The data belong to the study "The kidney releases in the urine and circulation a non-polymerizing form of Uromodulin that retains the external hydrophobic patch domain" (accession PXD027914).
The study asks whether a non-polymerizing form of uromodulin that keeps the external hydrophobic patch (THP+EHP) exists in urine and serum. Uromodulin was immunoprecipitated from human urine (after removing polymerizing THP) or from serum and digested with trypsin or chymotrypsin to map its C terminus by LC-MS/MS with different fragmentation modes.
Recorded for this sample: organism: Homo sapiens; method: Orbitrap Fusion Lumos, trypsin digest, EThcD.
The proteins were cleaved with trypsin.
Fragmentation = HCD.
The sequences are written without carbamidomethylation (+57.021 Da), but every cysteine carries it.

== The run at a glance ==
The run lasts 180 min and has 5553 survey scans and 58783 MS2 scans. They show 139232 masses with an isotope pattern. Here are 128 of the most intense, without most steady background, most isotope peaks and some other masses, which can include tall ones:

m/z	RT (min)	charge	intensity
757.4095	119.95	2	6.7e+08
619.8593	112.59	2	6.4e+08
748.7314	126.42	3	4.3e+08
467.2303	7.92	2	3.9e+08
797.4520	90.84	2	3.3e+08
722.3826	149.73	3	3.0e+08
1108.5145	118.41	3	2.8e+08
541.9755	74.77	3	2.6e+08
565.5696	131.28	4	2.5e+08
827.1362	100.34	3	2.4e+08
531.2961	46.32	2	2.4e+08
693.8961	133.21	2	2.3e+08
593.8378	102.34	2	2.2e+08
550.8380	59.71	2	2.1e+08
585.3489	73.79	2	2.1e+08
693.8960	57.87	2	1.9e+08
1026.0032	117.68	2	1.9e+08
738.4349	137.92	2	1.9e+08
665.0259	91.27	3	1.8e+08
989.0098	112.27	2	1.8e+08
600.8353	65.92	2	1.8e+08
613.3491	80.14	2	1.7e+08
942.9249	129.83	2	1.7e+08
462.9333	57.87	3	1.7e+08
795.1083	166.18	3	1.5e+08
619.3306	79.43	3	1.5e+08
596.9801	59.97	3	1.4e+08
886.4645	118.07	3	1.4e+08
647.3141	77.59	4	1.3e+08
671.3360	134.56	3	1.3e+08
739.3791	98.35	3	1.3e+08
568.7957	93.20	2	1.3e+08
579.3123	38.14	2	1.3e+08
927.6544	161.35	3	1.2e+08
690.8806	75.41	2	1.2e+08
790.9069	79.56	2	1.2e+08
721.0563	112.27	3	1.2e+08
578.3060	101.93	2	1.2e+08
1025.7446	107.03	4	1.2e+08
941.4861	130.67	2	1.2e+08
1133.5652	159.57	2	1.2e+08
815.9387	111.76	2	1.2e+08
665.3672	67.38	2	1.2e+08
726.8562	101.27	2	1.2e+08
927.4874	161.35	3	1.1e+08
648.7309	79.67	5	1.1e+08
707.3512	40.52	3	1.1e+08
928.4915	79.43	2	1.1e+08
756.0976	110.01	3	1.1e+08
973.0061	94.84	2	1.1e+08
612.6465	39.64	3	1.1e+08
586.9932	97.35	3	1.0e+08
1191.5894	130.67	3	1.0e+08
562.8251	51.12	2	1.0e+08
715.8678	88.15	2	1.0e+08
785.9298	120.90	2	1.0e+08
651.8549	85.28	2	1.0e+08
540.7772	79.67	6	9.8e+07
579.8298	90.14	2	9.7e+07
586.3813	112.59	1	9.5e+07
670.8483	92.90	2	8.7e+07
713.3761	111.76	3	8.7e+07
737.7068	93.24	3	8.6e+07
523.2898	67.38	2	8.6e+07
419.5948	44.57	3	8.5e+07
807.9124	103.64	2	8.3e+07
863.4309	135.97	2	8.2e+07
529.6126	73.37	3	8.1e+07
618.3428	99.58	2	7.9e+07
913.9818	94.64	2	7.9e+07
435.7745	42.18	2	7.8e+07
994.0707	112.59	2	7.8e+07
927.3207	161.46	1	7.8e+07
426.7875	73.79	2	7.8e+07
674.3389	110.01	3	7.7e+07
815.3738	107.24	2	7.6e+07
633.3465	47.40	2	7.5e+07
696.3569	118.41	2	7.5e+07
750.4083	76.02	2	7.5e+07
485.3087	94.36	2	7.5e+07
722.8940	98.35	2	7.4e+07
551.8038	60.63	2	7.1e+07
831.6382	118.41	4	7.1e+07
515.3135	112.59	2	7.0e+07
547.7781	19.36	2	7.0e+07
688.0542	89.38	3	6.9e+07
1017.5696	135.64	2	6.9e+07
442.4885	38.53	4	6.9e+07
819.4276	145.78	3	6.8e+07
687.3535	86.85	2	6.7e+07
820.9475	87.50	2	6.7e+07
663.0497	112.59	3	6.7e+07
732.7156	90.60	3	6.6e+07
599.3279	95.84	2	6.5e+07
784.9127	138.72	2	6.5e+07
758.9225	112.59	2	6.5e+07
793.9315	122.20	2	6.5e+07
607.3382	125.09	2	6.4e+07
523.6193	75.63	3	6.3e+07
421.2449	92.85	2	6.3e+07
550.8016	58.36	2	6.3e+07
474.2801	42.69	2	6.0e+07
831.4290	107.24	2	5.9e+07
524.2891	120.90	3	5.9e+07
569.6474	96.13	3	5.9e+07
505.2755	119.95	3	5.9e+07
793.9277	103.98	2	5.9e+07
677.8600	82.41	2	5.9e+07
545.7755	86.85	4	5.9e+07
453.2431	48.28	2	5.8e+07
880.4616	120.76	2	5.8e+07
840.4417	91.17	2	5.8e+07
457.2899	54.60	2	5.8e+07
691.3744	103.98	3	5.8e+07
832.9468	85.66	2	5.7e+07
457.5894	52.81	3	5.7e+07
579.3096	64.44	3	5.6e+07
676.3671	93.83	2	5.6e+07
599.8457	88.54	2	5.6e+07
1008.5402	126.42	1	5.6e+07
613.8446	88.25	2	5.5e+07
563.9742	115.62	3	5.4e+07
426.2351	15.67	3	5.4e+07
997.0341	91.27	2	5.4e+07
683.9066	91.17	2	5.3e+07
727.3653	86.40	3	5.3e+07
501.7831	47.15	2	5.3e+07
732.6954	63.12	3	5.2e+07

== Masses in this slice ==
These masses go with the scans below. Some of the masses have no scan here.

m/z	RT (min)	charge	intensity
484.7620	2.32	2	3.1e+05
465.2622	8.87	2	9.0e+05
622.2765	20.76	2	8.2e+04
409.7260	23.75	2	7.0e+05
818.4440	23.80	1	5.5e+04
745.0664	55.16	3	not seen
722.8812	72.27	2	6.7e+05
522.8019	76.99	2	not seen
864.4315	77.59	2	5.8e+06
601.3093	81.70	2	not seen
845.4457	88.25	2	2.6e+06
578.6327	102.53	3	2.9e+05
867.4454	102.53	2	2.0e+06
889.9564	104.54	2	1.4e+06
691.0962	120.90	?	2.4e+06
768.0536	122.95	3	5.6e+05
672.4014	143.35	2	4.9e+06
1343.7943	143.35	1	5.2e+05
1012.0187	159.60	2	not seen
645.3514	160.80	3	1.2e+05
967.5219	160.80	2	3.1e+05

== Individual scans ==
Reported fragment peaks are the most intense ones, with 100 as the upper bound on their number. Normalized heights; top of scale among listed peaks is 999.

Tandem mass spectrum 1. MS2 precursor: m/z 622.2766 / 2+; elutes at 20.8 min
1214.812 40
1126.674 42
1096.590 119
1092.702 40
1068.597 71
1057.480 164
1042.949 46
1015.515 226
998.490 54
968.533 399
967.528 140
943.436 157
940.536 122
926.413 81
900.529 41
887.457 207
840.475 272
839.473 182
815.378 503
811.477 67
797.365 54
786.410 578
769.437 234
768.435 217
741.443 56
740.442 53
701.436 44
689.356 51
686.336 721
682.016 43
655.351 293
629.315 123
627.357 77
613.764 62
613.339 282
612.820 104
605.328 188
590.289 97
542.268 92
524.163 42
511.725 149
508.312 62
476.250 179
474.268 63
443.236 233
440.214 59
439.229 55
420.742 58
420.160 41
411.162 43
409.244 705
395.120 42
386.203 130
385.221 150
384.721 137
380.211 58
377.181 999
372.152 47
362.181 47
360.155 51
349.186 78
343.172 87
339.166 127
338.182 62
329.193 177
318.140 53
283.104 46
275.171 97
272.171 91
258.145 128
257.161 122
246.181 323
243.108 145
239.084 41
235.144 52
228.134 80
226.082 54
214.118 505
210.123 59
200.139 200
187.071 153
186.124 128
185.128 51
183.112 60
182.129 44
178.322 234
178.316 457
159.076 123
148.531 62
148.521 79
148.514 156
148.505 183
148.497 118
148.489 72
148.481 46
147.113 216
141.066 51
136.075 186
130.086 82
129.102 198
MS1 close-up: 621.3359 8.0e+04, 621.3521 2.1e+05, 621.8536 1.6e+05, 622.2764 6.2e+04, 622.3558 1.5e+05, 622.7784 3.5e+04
Top hit: GENQEGWNGPR [almost certain, 99%]
Identified fragments: y6 = 686.336, y7 = 815.378, y4 = 443.236, y3 = 329.193, y9 = 1057.480, y8 = 943.436, b2 = 187.071, y5 = 629.315, a2 = 159.076, y2 = 272.171, y8-NH3 = 926.413, parent-NH3 2+ = 613.764, y7-H2O = 797.365, b3-H2O = 283.104, b4-H2O = 411.162
Further peaks fit a co-eluting peptide: RADAGAILAQQK (2+), giving y1 = 147.113, y2 = 275.171, b3 = 343.172, y4 = 474.268, b6 = 542.268, b7 = 655.351, b8 = 768.435, b9 = 839.473, b10 = 967.528

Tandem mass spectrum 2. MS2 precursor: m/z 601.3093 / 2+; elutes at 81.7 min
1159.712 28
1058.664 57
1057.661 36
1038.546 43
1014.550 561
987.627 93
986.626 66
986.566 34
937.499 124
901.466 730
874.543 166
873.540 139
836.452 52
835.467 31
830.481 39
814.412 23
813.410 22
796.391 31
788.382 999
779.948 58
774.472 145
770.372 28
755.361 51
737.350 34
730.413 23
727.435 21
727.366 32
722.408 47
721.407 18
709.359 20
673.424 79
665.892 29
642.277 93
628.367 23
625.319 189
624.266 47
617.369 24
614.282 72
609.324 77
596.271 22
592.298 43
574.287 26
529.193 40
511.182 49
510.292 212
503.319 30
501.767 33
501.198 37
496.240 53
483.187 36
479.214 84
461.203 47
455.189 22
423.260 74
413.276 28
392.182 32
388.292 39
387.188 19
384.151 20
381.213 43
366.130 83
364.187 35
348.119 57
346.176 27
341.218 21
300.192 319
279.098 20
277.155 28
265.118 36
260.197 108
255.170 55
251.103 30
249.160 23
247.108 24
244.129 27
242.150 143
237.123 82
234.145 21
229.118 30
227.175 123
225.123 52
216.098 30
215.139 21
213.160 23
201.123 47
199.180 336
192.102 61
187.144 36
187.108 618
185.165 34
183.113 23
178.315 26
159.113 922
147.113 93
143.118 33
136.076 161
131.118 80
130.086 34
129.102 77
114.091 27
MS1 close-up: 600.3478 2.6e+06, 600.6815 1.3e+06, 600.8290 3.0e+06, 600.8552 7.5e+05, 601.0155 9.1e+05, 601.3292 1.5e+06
Top hit: YTTNILDFSK [highly likely, 90%]
Identified fragments: Imm-Y = 136.076, y8 = 937.499, y1 = 147.113, y4-NH3 = 479.214, a2 = 237.123, y1-H2O = 129.102, y5 = 609.324, y4 = 496.240, y7 = 836.452, y6 = 722.408, y9 = 1038.546, y3 = 381.213, parent-H2O 2+ = 592.298, b2 = 265.118, y3-NH3 = 364.187, y1-NH3 = 130.086, b2-H2O = 247.108, y2 = 234.145
Further peaks fit a co-eluting peptide: IQVEGNTAIVTGIDKLK (3+), giving b2 = 242.150, y2 = 260.197, b3 = 341.218, y3 = 388.292, y4 = 503.319, y6 = 673.424, y7 = 774.472, b8 = 813.410, y8 = 873.540, y9 = 986.626, y10 = 1057.661

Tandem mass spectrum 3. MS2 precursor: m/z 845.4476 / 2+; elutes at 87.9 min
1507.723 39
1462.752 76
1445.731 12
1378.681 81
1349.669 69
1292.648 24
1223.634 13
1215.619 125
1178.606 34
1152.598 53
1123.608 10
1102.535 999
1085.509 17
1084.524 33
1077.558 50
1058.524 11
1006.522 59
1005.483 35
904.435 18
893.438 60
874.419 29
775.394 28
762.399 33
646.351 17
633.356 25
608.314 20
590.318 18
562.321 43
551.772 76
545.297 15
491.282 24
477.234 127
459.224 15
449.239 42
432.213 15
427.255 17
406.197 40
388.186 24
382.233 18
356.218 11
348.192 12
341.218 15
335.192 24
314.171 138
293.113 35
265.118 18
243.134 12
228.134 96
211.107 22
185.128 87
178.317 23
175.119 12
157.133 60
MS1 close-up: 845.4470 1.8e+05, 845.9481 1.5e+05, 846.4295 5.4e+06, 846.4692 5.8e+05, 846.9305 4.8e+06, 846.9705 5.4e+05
Top hit: VQLGNTALMEAAGVSTK [almost certain, 99%]
Identified fragments: b2 = 228.134, y15 = 1462.752, y14 = 1349.669, y9 = 893.438, y10 = 1006.522, y11 = 1077.558, y6 = 562.321, y12 = 1178.606, y8 = 762.399, y7 = 633.356, y3 = 335.192, y13 = 1292.648, y5 = 491.282, b2-NH3 = 211.107, y6-NH3 = 545.297, b3 = 341.218, y15-NH3 = 1445.731
Further peaks fit a co-eluting peptide: AIEYLPTEEQLTER (2+), giving y1 = 175.119, b2 = 185.128, b3 = 314.171, b4 = 477.234, b5 = 590.318, y5 = 646.351, y6 = 775.394, y7 = 904.435, y8 = 1005.483, y9 = 1102.535, y10 = 1215.619, y11 = 1378.681, y12 = 1507.723

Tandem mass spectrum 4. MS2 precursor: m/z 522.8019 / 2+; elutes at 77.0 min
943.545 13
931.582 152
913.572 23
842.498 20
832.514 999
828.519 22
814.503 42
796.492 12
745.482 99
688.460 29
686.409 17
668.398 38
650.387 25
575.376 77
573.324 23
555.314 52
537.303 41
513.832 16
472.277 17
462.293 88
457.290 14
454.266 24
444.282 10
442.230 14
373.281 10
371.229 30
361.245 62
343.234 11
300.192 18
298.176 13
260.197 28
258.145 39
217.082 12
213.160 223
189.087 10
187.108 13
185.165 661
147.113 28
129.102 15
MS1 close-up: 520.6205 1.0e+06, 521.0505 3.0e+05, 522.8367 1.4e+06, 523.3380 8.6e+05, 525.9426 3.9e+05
Top hit: TDDNLLLLK [highly likely, 90%]
Identified fragments: y2 = 260.197, y1 = 147.113, y7 = 828.519, y8 2+ = 472.277, y1-H2O = 129.102, y8 = 943.545, b2 = 217.082, a2 = 189.087, y3 = 373.281
Further peaks fit a co-eluting peptide: IVSGILTTLK (2+), giving b2 = 213.160, b3 = 300.192, y3 = 361.245, y4 = 462.293, y5 = 575.376, y6 = 688.460, y7 = 745.482, y8 = 832.514, y9 = 931.582

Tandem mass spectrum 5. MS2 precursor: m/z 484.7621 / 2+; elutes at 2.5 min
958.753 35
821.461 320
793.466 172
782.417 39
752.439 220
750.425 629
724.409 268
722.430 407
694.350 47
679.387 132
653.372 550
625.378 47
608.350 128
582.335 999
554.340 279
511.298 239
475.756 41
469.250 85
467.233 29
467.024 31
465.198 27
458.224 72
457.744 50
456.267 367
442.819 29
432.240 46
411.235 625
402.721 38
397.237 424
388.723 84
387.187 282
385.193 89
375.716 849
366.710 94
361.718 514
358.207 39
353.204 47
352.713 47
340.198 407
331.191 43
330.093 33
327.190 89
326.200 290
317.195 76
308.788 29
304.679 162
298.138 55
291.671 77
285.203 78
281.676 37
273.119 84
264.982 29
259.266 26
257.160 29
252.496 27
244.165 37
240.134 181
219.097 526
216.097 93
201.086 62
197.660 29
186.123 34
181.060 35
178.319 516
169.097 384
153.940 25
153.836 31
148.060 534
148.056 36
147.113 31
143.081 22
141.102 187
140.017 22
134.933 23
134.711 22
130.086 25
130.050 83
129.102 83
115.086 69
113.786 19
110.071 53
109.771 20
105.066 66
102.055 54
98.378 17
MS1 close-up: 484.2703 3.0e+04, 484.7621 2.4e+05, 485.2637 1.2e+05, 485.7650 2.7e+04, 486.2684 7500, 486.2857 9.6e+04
Top hit: RKPEAPAAE [almost certain, 99%]
Identified fragments: b5 = 582.335, b7 2+ = 375.716, b7 = 750.425, b8 2+ = 411.235, y1 = 148.060, y2 = 219.097, a7 = 722.430, b6 2+ = 340.198, internal AP = 169.097, b8 = 821.461, y4 = 387.187, a5 = 554.340, b4 = 511.298, internal AP-CO = 141.102, internal APA = 240.134, a8 = 793.466, b6 = 679.387, b7-H2O 2+ = 366.710, y1-H2O = 130.050, b2 = 285.203, b5 2+ = 291.671, y5 = 458.224, internal AA-CO = 115.086, y2-H2O = 201.086, internal PEA = 298.138, Imm-E = 102.055, b6-H2O 2+ = 331.191, parent-H2O 2+ = 475.756, b8-NH3 2+ = 402.721, internal AA = 143.081

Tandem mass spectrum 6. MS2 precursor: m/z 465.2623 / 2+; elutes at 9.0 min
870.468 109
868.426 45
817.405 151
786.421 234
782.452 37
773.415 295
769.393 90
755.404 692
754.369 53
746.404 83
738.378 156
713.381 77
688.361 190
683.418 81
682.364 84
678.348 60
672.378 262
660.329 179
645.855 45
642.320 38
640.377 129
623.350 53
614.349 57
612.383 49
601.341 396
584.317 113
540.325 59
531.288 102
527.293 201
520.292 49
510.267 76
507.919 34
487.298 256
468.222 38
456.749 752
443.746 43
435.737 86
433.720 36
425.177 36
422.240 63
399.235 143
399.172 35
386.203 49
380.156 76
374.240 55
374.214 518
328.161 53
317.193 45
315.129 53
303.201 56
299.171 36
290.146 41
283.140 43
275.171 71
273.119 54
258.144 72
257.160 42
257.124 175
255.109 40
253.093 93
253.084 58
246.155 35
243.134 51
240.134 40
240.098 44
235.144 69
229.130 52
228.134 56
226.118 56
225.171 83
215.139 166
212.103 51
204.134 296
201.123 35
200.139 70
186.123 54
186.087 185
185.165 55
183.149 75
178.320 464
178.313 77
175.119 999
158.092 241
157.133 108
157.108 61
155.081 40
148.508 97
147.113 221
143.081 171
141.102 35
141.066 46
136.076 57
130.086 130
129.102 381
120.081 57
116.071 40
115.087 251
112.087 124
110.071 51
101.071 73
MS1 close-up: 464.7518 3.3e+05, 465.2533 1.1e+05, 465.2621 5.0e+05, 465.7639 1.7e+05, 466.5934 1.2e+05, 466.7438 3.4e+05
Top hit: RIEQLDR [highly likely, 95%]
Identified fragments: y1 = 175.119, parent-NH3 2+ = 456.749, b6 = 755.404, y6 = 773.415, y1-NH3 = 158.092, b4 = 527.293, y5 = 660.329, b6-NH3 = 738.378, b3 = 399.235, b5 = 640.377, Imm-R-NH3 = 112.087, y4 = 531.288, b4-NH3 = 510.267, Imm-Q = 101.071, y1-H2O = 157.108, y2-NH3 = 273.119, b5-NH3 = 623.350, y3-NH3 = 386.203, a5 = 612.383, y2 = 290.146, y5-H2O = 642.320

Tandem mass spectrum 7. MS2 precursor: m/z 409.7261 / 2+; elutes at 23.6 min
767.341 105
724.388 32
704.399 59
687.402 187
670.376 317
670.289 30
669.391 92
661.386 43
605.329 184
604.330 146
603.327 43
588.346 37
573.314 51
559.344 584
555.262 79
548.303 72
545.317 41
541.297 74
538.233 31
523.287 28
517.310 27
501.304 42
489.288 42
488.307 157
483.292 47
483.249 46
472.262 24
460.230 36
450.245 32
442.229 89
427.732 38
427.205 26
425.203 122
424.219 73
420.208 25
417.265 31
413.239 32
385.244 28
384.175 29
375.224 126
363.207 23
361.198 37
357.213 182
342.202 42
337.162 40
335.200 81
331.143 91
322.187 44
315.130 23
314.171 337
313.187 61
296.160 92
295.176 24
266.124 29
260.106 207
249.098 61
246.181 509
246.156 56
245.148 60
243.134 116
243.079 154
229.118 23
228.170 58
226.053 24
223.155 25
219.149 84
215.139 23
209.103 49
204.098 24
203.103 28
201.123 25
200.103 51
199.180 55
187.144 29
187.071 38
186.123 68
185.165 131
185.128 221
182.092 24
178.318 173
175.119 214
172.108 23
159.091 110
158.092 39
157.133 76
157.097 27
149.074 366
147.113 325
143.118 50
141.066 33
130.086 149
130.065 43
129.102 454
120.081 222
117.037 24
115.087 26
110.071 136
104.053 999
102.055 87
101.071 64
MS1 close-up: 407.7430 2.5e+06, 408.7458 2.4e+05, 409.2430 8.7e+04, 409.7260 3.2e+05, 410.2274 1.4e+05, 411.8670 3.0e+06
Top hit: MQALEVK [almost certain, 99%]
Identified fragments: Imm-M = 104.053, y5 = 559.344, y2 = 246.181, y1-H2O = 129.102, internal ALE = 314.171, y1 = 147.113, y6-NH3 = 670.376, internal AL = 185.128, b2 = 260.106, y6 = 687.402, y3-H2O = 357.213, y4 = 488.307, b2-NH3 = 243.079, y1-NH3 = 130.086, y3 = 375.224, internal LE = 243.134, internal ALE-H2O = 296.160, y6-H2O = 669.391, b3 = 331.143, internal QALE = 442.229, Imm-E = 102.055, y6-H2O 2+ = 335.200, b5-H2O = 555.262, internal AL-CO = 157.133, Imm-Q = 101.071, internal QAL = 313.187, y2-H2O = 228.170, internal QA = 200.103, internal LEV = 342.202, internal ALEV = 413.239, b4-NH3 = 427.205, internal EV-CO = 201.123, internal QA-CO = 172.108, internal LE-CO = 215.139, internal EV = 229.118

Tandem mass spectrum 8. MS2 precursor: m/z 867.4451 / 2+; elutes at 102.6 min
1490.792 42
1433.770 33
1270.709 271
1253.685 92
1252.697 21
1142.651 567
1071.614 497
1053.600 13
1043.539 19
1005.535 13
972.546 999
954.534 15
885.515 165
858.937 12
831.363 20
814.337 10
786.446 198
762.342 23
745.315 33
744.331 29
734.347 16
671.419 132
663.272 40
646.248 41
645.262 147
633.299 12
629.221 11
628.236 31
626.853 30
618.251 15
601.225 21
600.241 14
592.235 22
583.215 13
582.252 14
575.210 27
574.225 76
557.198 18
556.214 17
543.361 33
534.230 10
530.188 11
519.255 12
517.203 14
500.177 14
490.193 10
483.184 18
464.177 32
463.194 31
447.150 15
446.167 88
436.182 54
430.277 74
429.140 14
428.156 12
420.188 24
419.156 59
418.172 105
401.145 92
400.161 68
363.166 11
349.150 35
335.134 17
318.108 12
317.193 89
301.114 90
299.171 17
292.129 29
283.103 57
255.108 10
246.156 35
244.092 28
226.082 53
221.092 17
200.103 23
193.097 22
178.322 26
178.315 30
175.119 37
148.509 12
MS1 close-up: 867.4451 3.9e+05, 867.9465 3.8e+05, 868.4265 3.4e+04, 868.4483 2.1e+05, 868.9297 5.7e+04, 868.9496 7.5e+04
Top hit: ENGYQAVSVDQILAAR [almost certain, 99%]
Identified fragments: y9 = 972.546, y11 = 1142.651, y10 = 1071.614, y12 = 1270.709, y7 = 786.446, y8 = 885.515, b6-H2O = 645.262, y6 = 671.419, y12-NH3 = 1253.685, b3 = 301.114, y3 = 317.193, b4-H2O = 446.167, b5-H2O = 574.225, y4 = 430.277, b3-H2O = 283.103, a4 = 436.182, b2-H2O = 226.082, y14 = 1490.792, b6-NH3 = 646.248, b6 = 663.272, y1 = 175.119, y2 = 246.156, internal GYQ = 349.150, b7-NH3 = 745.315, y13 = 1433.770, y5 = 543.361, b4 = 464.177, internal NGYQ = 463.194, y12-H2O 2+ = 626.853, b7-H2O = 744.331, internal YQ = 292.129, b2 = 244.092, b5-NH3 = 575.210, internal GYQA = 420.188, internal QA = 200.103, b7 = 762.342, b5 = 592.235, internal GY-CO = 193.097, y12-H2O = 1252.697, b8-H2O = 831.363, internal QAV = 299.171, internal NGY = 335.134, internal GY = 221.092, a7 = 734.347, b4-NH3 = 447.150, y9-H2O = 954.534, y10-H2O = 1053.600, parent-NH3 2+ = 858.937, internal YQA = 363.166

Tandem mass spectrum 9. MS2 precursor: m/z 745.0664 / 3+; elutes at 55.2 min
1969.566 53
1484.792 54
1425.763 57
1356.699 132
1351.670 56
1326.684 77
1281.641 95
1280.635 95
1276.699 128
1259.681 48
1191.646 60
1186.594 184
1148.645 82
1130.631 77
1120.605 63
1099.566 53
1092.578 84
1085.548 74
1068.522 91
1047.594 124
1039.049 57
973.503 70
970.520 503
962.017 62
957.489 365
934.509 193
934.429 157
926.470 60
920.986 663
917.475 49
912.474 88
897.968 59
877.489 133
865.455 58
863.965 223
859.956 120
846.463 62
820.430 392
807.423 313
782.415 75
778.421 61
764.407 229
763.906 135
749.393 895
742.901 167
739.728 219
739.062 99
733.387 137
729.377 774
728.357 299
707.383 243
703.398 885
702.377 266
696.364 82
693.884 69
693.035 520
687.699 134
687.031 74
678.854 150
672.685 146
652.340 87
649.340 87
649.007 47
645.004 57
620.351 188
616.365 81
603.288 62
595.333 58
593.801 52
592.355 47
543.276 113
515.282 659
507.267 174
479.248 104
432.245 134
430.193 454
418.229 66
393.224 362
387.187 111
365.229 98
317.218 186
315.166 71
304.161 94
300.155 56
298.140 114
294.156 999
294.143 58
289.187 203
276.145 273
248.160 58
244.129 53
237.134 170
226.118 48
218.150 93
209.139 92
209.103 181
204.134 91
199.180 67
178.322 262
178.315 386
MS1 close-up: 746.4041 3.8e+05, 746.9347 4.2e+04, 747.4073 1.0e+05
Top hit: GVHVNLSGIGLTQHAPHPEAAK [almost certain, 99%]
Identified fragments: b3 = 294.156, y7 = 749.393, y18 2+ = 920.986, y5 = 515.282, y20 3+ = 693.035, y19 2+ = 970.520, y8 = 820.430, y9 = 957.489, b4 = 393.224, y16 2+ = 807.423, b3-H2O = 276.145, b7 = 707.383, b8 = 764.407, y17 2+ = 863.965, y3 = 289.187, b10 = 934.509, b6 = 620.351, y11 = 1186.594, internal HA = 209.103, b5 = 507.267, internal VH = 237.134, b15 2+ = 742.901, y13 2+ = 678.854, y15 2+ = 763.906, b9 = 877.489, y13 = 1356.699, b13 = 1276.699, b11 = 1047.594, b17 2+ = 859.956, internal PEA = 298.140, y10 2+ = 543.276, y9 2+ = 479.248, parent-H2O 3+ = 739.062, a4 = 365.229, y2 = 218.150, internal VH-CO = 209.139, y10-NH3 = 1068.522, y18-NH3 2+ = 912.474, y6 = 652.340, b12 = 1148.645, b12-H2O = 1130.631, b16-H2O 2+ = 782.415, y10 = 1085.548, internal NLS = 315.166, y4 = 418.229, internal PHPEAA = 603.288, y20 2+ = 1039.049, b15 = 1484.792, y11 2+ = 593.801, b10-NH3 = 917.475, b13-NH3 = 1259.681, a6 = 592.355

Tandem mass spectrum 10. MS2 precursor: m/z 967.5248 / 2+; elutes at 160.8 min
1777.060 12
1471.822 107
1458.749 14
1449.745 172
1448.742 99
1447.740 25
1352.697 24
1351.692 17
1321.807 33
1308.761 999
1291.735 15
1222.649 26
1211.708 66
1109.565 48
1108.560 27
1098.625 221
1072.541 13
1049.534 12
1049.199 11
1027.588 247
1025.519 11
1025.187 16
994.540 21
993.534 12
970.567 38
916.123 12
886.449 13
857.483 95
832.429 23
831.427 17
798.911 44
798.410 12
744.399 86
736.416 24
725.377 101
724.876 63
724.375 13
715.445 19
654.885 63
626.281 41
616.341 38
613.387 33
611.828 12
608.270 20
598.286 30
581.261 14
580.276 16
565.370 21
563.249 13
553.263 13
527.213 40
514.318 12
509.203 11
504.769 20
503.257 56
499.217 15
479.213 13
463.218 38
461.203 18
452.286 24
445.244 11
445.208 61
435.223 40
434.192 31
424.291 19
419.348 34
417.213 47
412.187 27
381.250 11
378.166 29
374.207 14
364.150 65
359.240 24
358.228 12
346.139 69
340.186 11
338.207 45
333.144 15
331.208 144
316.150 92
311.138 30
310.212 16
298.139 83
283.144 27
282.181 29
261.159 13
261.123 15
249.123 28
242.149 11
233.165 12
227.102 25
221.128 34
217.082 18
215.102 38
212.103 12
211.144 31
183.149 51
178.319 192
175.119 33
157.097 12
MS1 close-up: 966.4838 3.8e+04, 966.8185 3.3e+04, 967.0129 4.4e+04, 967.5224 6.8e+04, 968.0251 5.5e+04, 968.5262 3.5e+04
Top hit: VDTFYPIAGLIQIGDGVR [highly likely, 85%]; alternatively VDTFYPIAGLLQIGDGVR [less likely, 15%]
Identified fragments (best match): y13 = 1308.761, y10 = 1027.588, y11 = 1098.625, y3 = 331.208, y14 = 1471.822, y8 = 857.483, b3 = 316.150, y7 = 744.399, b3-H2O = 298.139, internal DTF-H2O = 346.139, y12 = 1211.708, internal DTF = 364.150, y13 2+ = 654.885, b4-H2O = 445.208, y5 = 503.257, internal PI-CO = 183.149, b5 = 626.281, internal DTFY = 527.213, a4 = 435.223, y6 = 616.341, y9 = 970.567, b2 = 215.102, b4 = 463.218, internal TF-CO = 221.128, y1 = 175.119, internal PI = 211.144, a5 = 598.286, internal FY = 311.138, internal PIA = 282.181, internal TF = 249.123, internal TFY = 412.187, internal FY-CO = 283.144, y14 2+ = 736.416, internal PIAGL = 452.286, internal PIAGLI = 565.370, b5-H2O = 608.270, internal DT = 217.082, y13-NH3 = 1291.735, internal YP = 261.123, internal YPI = 374.207, internal GV = 157.097, internal IQ = 242.149, internal YPIA = 445.244

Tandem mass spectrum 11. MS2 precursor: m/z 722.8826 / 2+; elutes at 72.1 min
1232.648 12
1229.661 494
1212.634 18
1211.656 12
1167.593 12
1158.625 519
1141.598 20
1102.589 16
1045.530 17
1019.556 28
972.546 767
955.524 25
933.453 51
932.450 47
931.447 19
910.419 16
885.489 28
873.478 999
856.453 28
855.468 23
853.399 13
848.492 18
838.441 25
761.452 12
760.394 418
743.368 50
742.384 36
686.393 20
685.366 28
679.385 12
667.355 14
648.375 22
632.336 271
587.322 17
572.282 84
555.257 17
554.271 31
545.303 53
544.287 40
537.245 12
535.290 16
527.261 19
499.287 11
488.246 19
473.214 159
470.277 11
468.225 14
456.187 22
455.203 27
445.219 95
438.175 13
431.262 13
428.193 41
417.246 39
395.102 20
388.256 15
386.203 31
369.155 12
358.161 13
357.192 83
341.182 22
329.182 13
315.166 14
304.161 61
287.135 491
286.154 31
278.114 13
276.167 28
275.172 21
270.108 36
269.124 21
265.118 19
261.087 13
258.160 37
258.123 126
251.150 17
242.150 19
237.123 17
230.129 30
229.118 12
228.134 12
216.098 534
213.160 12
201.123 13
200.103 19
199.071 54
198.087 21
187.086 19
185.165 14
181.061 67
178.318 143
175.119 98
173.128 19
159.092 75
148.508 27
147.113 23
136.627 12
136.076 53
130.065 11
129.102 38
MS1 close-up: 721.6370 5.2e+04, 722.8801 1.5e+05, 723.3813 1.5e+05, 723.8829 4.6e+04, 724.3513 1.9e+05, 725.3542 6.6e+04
Top hit: SQAWVLQSQIER [almost certain, 99%]
Identified fragments: y7 = 873.478, y8 = 972.546, b2 = 216.098, y9 = 1158.625, y10 = 1229.661, b3 = 287.135, y6 = 760.394, y5 = 632.336, b4 = 473.214, internal AW = 258.123, y1 = 175.119, a4 = 445.219, b5 = 572.282, internal AWV = 357.192, Imm-W = 159.092, y2 = 304.161, b2-NH3 = 199.071, y4 = 545.303, y6-NH3 = 743.368, a5 = 544.287, y3 = 417.246, b3-NH3 = 270.108, y6-H2O = 742.384, b5-H2O = 554.271, y2-H2O = 286.154, internal AW-CO = 230.129, y7-NH3 = 856.453, b6 = 685.366, b4-H2O = 455.203, y8-NH3 = 955.524, y7-H2O = 855.468, b4-NH3 = 456.187, b3-H2O = 269.124, b2-H2O = 198.087, b10 = 1141.598, internal LQ = 242.150, internal QA = 200.103, y10-NH3 = 1212.634, b5-NH3 = 555.257, b6-H2O = 667.355, internal VL-CO = 185.165, internal LQS = 329.182, internal VL = 213.160, y10-H2O = 1211.656, internal AWVL = 470.277

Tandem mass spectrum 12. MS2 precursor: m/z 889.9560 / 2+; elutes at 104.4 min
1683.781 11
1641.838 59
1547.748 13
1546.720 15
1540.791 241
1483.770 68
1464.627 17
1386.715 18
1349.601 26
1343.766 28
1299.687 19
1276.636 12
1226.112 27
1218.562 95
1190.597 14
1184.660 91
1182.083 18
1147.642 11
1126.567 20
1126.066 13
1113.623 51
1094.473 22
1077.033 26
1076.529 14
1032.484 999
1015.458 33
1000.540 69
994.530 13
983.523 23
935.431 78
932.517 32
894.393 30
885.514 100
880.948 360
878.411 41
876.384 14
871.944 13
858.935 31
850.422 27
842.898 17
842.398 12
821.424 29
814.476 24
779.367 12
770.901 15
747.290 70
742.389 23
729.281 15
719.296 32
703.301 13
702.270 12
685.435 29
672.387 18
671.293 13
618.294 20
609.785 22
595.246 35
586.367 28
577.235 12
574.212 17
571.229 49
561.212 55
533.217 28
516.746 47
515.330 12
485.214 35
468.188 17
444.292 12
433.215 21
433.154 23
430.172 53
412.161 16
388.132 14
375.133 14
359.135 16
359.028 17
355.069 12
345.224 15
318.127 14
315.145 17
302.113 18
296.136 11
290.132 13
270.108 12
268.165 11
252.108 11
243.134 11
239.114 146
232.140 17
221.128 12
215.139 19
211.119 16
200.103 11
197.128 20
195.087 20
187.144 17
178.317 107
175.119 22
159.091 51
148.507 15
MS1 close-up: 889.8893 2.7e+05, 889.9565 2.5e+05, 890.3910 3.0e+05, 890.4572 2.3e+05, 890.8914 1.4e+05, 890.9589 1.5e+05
Top hit: HTGPSDALDAEVAAVIGR [about even, 50%]; alternatively HTGPSDALDAEVAAVLGR [about even, 50%]
Identified fragments (best match): parent-H2O 2+ = 880.948, y16 = 1540.791, b2 = 239.114, y9 = 885.514, y12 = 1184.660, y10 = 1000.540, y15 = 1483.770, y17 = 1641.838, y11 = 1113.623, b6 = 595.246, b9 = 894.393, y17 2+ = 821.424, y7 = 685.435, y6 = 586.367, y8 = 814.476, y15 2+ = 742.389, b11 = 1094.473, y1 = 175.119, y13 = 1299.687, y14 = 1386.715, y2 = 232.140, a2 = 211.119, y16 2+ = 770.901, y3 = 345.224, b9-H2O = 876.384, b8 = 779.367, b6-H2O = 577.235, y5 = 515.330, y4 = 444.292, b3 = 296.136
Further peaks fit a co-eluting peptide: AGWDMWPGPYGQGGGSR (2+), giving b3 = 315.145, b4 = 430.172, y5 = 433.215, b5 = 561.212, y7 = 618.294, b6 = 747.290, y9 = 878.411, y10 = 935.431, y11 = 1032.484, y12 = 1218.562, y13 = 1349.601, y14 = 1464.627

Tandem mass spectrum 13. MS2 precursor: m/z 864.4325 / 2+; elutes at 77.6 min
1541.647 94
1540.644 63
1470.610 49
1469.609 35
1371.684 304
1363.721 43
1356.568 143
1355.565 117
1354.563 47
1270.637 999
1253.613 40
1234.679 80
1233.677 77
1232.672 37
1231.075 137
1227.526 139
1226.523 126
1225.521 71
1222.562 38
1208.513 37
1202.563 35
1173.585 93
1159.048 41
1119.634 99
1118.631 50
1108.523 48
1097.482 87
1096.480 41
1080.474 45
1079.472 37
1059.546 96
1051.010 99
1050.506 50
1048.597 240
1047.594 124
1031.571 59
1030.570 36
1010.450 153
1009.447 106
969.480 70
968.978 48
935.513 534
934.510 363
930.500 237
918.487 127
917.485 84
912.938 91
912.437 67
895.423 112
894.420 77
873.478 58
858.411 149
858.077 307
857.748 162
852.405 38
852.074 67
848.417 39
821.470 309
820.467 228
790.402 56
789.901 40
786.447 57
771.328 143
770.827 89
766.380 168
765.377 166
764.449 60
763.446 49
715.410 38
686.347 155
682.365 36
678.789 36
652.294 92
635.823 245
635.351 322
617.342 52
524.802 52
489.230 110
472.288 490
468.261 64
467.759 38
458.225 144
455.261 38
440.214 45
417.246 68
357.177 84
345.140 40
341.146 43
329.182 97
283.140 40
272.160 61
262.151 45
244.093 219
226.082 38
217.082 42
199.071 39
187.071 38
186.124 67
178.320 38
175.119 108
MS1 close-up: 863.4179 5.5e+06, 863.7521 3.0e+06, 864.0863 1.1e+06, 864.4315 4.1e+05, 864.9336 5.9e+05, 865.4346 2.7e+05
Top hit: DAGITPNEGSANAILER [almost certain, 99%]
Identified fragments: y12 = 1270.637, y13 = 1371.684, y12 2+ = 635.823, y9 = 930.500, b3 = 244.093, y13 2+ = 686.347, b5 = 458.225, y1 = 175.119, a4 = 329.182, y10 = 1059.546, y11 = 1173.585, b7-NH3 = 652.294, b4 = 357.177, y3 = 417.246, internal GIT = 272.160, y8 = 873.478, y7 = 786.447, b5-H2O = 440.214, internal PNE = 341.146, y12-NH3 = 1253.613, internal EGSA = 345.140, y6 = 715.410, b3-H2O = 226.082, b2 = 187.071

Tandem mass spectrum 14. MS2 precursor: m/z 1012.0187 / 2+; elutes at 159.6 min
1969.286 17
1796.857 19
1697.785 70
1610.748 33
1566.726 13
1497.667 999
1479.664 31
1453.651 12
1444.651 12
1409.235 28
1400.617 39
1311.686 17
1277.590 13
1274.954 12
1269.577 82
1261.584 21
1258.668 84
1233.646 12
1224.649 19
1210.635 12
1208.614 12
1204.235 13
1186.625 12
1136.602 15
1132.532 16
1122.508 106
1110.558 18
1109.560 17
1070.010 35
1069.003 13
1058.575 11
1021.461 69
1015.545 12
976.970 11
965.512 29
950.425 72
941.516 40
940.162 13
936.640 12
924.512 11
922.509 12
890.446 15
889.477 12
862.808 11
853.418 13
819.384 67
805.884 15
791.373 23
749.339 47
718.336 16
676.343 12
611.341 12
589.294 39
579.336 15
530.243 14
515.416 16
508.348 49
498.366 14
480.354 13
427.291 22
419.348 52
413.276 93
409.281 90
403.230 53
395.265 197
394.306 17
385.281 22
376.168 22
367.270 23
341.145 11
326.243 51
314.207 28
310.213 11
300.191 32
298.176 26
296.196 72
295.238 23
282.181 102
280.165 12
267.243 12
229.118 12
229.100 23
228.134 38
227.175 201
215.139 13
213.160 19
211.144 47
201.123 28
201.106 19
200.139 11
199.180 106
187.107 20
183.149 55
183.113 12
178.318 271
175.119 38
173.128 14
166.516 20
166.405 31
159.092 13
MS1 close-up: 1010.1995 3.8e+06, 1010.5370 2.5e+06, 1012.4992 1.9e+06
Top hit: LIVSLPMFTAMTEADVER [almost certain, 99%]
Identified fragments: y13 = 1497.667, b2 = 227.175, b4-H2O = 395.265, a2 = 199.180, y10 = 1122.508, internal IVS-H2O = 282.181, b4 = 413.276, y11 = 1269.577, y8 = 950.425, y15 = 1697.785, y9 = 1021.461, y7 = 819.384, internal LP-CO = 183.149, y3 = 403.230, b3 = 326.243, b5-H2O = 508.348, internal LP = 211.144, y13 2+ = 749.339, y12 = 1400.617, y5 = 589.294, y1 = 175.119, y14 = 1610.748, internal IVS = 300.191, y13-H2O = 1479.664, internal SL = 201.123, internal SLP = 298.176, internal PM = 229.100, a4 = 385.281, internal PMF = 376.168, internal VS = 187.107, internal PM-CO = 201.106, y16 = 1796.857, internal IV = 213.160, y6 = 718.336, y14 2+ = 805.884, internal SL-CO = 173.128, internal SLP-H2O = 280.165, internal SL-H2O = 183.113, b11-H2O = 1186.625, internal VE = 229.118

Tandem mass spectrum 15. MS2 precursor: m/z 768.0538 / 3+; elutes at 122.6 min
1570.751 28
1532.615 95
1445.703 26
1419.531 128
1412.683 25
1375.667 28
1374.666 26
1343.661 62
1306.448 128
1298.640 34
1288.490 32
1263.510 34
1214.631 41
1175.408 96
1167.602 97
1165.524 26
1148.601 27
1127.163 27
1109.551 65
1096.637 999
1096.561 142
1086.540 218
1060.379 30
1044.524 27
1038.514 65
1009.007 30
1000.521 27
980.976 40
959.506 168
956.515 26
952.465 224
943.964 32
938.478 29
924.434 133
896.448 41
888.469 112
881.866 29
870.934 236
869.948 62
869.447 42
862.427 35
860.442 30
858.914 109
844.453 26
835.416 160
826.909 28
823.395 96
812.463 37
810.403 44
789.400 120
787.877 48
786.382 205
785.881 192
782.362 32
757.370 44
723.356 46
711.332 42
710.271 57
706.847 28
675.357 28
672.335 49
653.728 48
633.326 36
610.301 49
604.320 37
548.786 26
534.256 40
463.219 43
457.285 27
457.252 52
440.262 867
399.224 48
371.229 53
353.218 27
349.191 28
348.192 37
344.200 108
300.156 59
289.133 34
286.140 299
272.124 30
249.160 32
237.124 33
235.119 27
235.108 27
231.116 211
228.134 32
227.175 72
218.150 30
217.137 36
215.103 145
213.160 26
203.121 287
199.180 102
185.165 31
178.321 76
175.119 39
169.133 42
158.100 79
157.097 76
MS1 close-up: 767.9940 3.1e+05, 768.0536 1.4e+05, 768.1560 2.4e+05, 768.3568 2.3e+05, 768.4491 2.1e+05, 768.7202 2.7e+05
Top hit: VDALYAVGTNMAHAVNAFGPGAR [almost certain, 99%]
Identified fragments: b3 = 286.140, y18 2+ = 870.934, y19 2+ = 952.465, y16 2+ isotope = 786.382, y16 2+ = 785.881, y10 = 959.506, y17 2+ = 835.416, b2 = 215.103, y11 = 1096.561, y9 = 888.469, y12 = 1167.602, internal DAL = 300.156, a4 = 371.229, y5 = 457.252, b4 = 399.224, b15 2+ = 757.370, internal DALY = 463.219, y1 = 175.119, internal ALY = 348.192, y6 = 604.320, b6 = 633.326, y18-NH3 2+ = 862.427, y13 = 1298.640, internal AVG = 228.134, y20 2+ = 1009.007, y17-NH3 2+ = 826.909, y14 2+ = 706.847, y7 = 675.357, y16 = 1570.751, y21 2+ = 1044.524, y11 2+ = 548.786, y14 = 1412.683
Further peaks fit a co-eluting peptide: MVILMDDEDRENEGDIIMAAEACKPEHINFMAK (5+), giving y2 = 218.150, b2 = 231.116, b3 = 344.200, y3 = 349.191, b4 = 457.285, y5 = 610.301, y7 = 860.442, y9 = 1086.540, y10 = 1214.631, y11 = 1374.666, y12 = 1445.703

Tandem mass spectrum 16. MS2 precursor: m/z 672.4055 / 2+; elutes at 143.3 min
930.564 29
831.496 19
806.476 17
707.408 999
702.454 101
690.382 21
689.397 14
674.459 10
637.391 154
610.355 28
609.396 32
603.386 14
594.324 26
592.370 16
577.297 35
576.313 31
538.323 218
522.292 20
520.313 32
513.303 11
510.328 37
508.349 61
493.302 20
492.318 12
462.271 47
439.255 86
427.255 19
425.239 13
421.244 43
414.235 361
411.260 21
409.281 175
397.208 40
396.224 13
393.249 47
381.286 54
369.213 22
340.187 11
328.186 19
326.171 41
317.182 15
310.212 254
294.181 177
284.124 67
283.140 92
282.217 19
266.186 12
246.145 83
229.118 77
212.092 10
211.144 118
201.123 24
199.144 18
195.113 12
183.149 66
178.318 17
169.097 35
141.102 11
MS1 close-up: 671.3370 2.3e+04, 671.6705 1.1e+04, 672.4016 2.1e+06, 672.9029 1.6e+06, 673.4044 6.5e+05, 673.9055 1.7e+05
Top hit: VEPIVVPPVPANL [highly likely, 90%]
Identified fragments: y7 = 707.408, y4 = 414.235, internal PIV = 310.212, b5 = 538.323, internal VPP = 294.181, internal PIVV = 409.281, b6 = 637.391, internal PI = 211.144, internal PAN = 283.140, b4 = 439.255, y2 = 246.145, b2 = 229.118, internal PI-CO = 183.149, internal PPVPA = 462.271, internal VVPP = 393.249, b4-H2O = 421.244, b3 = 326.171, y4-NH3 = 397.208, a5 = 510.328, internal PA = 169.097, b5-H2O = 520.313, a6 = 609.396, internal PPVPAN = 576.313, b9 = 930.564, y6 = 610.355, a2 = 201.123, a4 = 411.260, y7-NH3 = 690.382, b8 = 831.496, internal VV = 199.144, y8 = 806.476, y3 = 317.182, internal PIVVPP = 603.386, y4-H2O = 396.224, internal PP = 195.113, internal PA-CO = 141.102, internal EPI = 340.187, y5 = 513.303

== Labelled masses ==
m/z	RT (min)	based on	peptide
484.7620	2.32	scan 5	RKPEAPAAE
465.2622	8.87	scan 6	RIEQLDR
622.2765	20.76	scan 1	GENQEGWNGPR
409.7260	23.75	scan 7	MQALEVK
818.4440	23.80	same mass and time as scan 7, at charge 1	MQALEVK
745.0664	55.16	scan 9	GVHVNLSGIGLTQHAPHPEAAK
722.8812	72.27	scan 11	SQAWVLQSQIER
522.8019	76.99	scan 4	TDDNLLLLK
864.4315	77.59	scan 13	DAGITPNEGSANAILER
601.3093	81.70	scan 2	YTTNILDFSK
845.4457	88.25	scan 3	VQLGNTALMEAAGVSTK
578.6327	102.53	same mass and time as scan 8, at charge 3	ENGYQAVSVDQILAAR
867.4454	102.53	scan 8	ENGYQAVSVDQILAAR
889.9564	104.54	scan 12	HTGPSDALDAEVAAVIGR (I or L uncertain)
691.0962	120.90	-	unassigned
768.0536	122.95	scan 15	VDALYAVGTNMAHAVNAFGPGAR
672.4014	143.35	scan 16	VEPIVVPPVPANL
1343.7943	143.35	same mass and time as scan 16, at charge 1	VEPIVVPPVPANL
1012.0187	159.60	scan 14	LIVSLPMFTAMTEADVER
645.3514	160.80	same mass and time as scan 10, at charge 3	VDTFYPIAGLIQIGDGVR
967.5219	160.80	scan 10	VDTFYPIAGLIQIGDGVR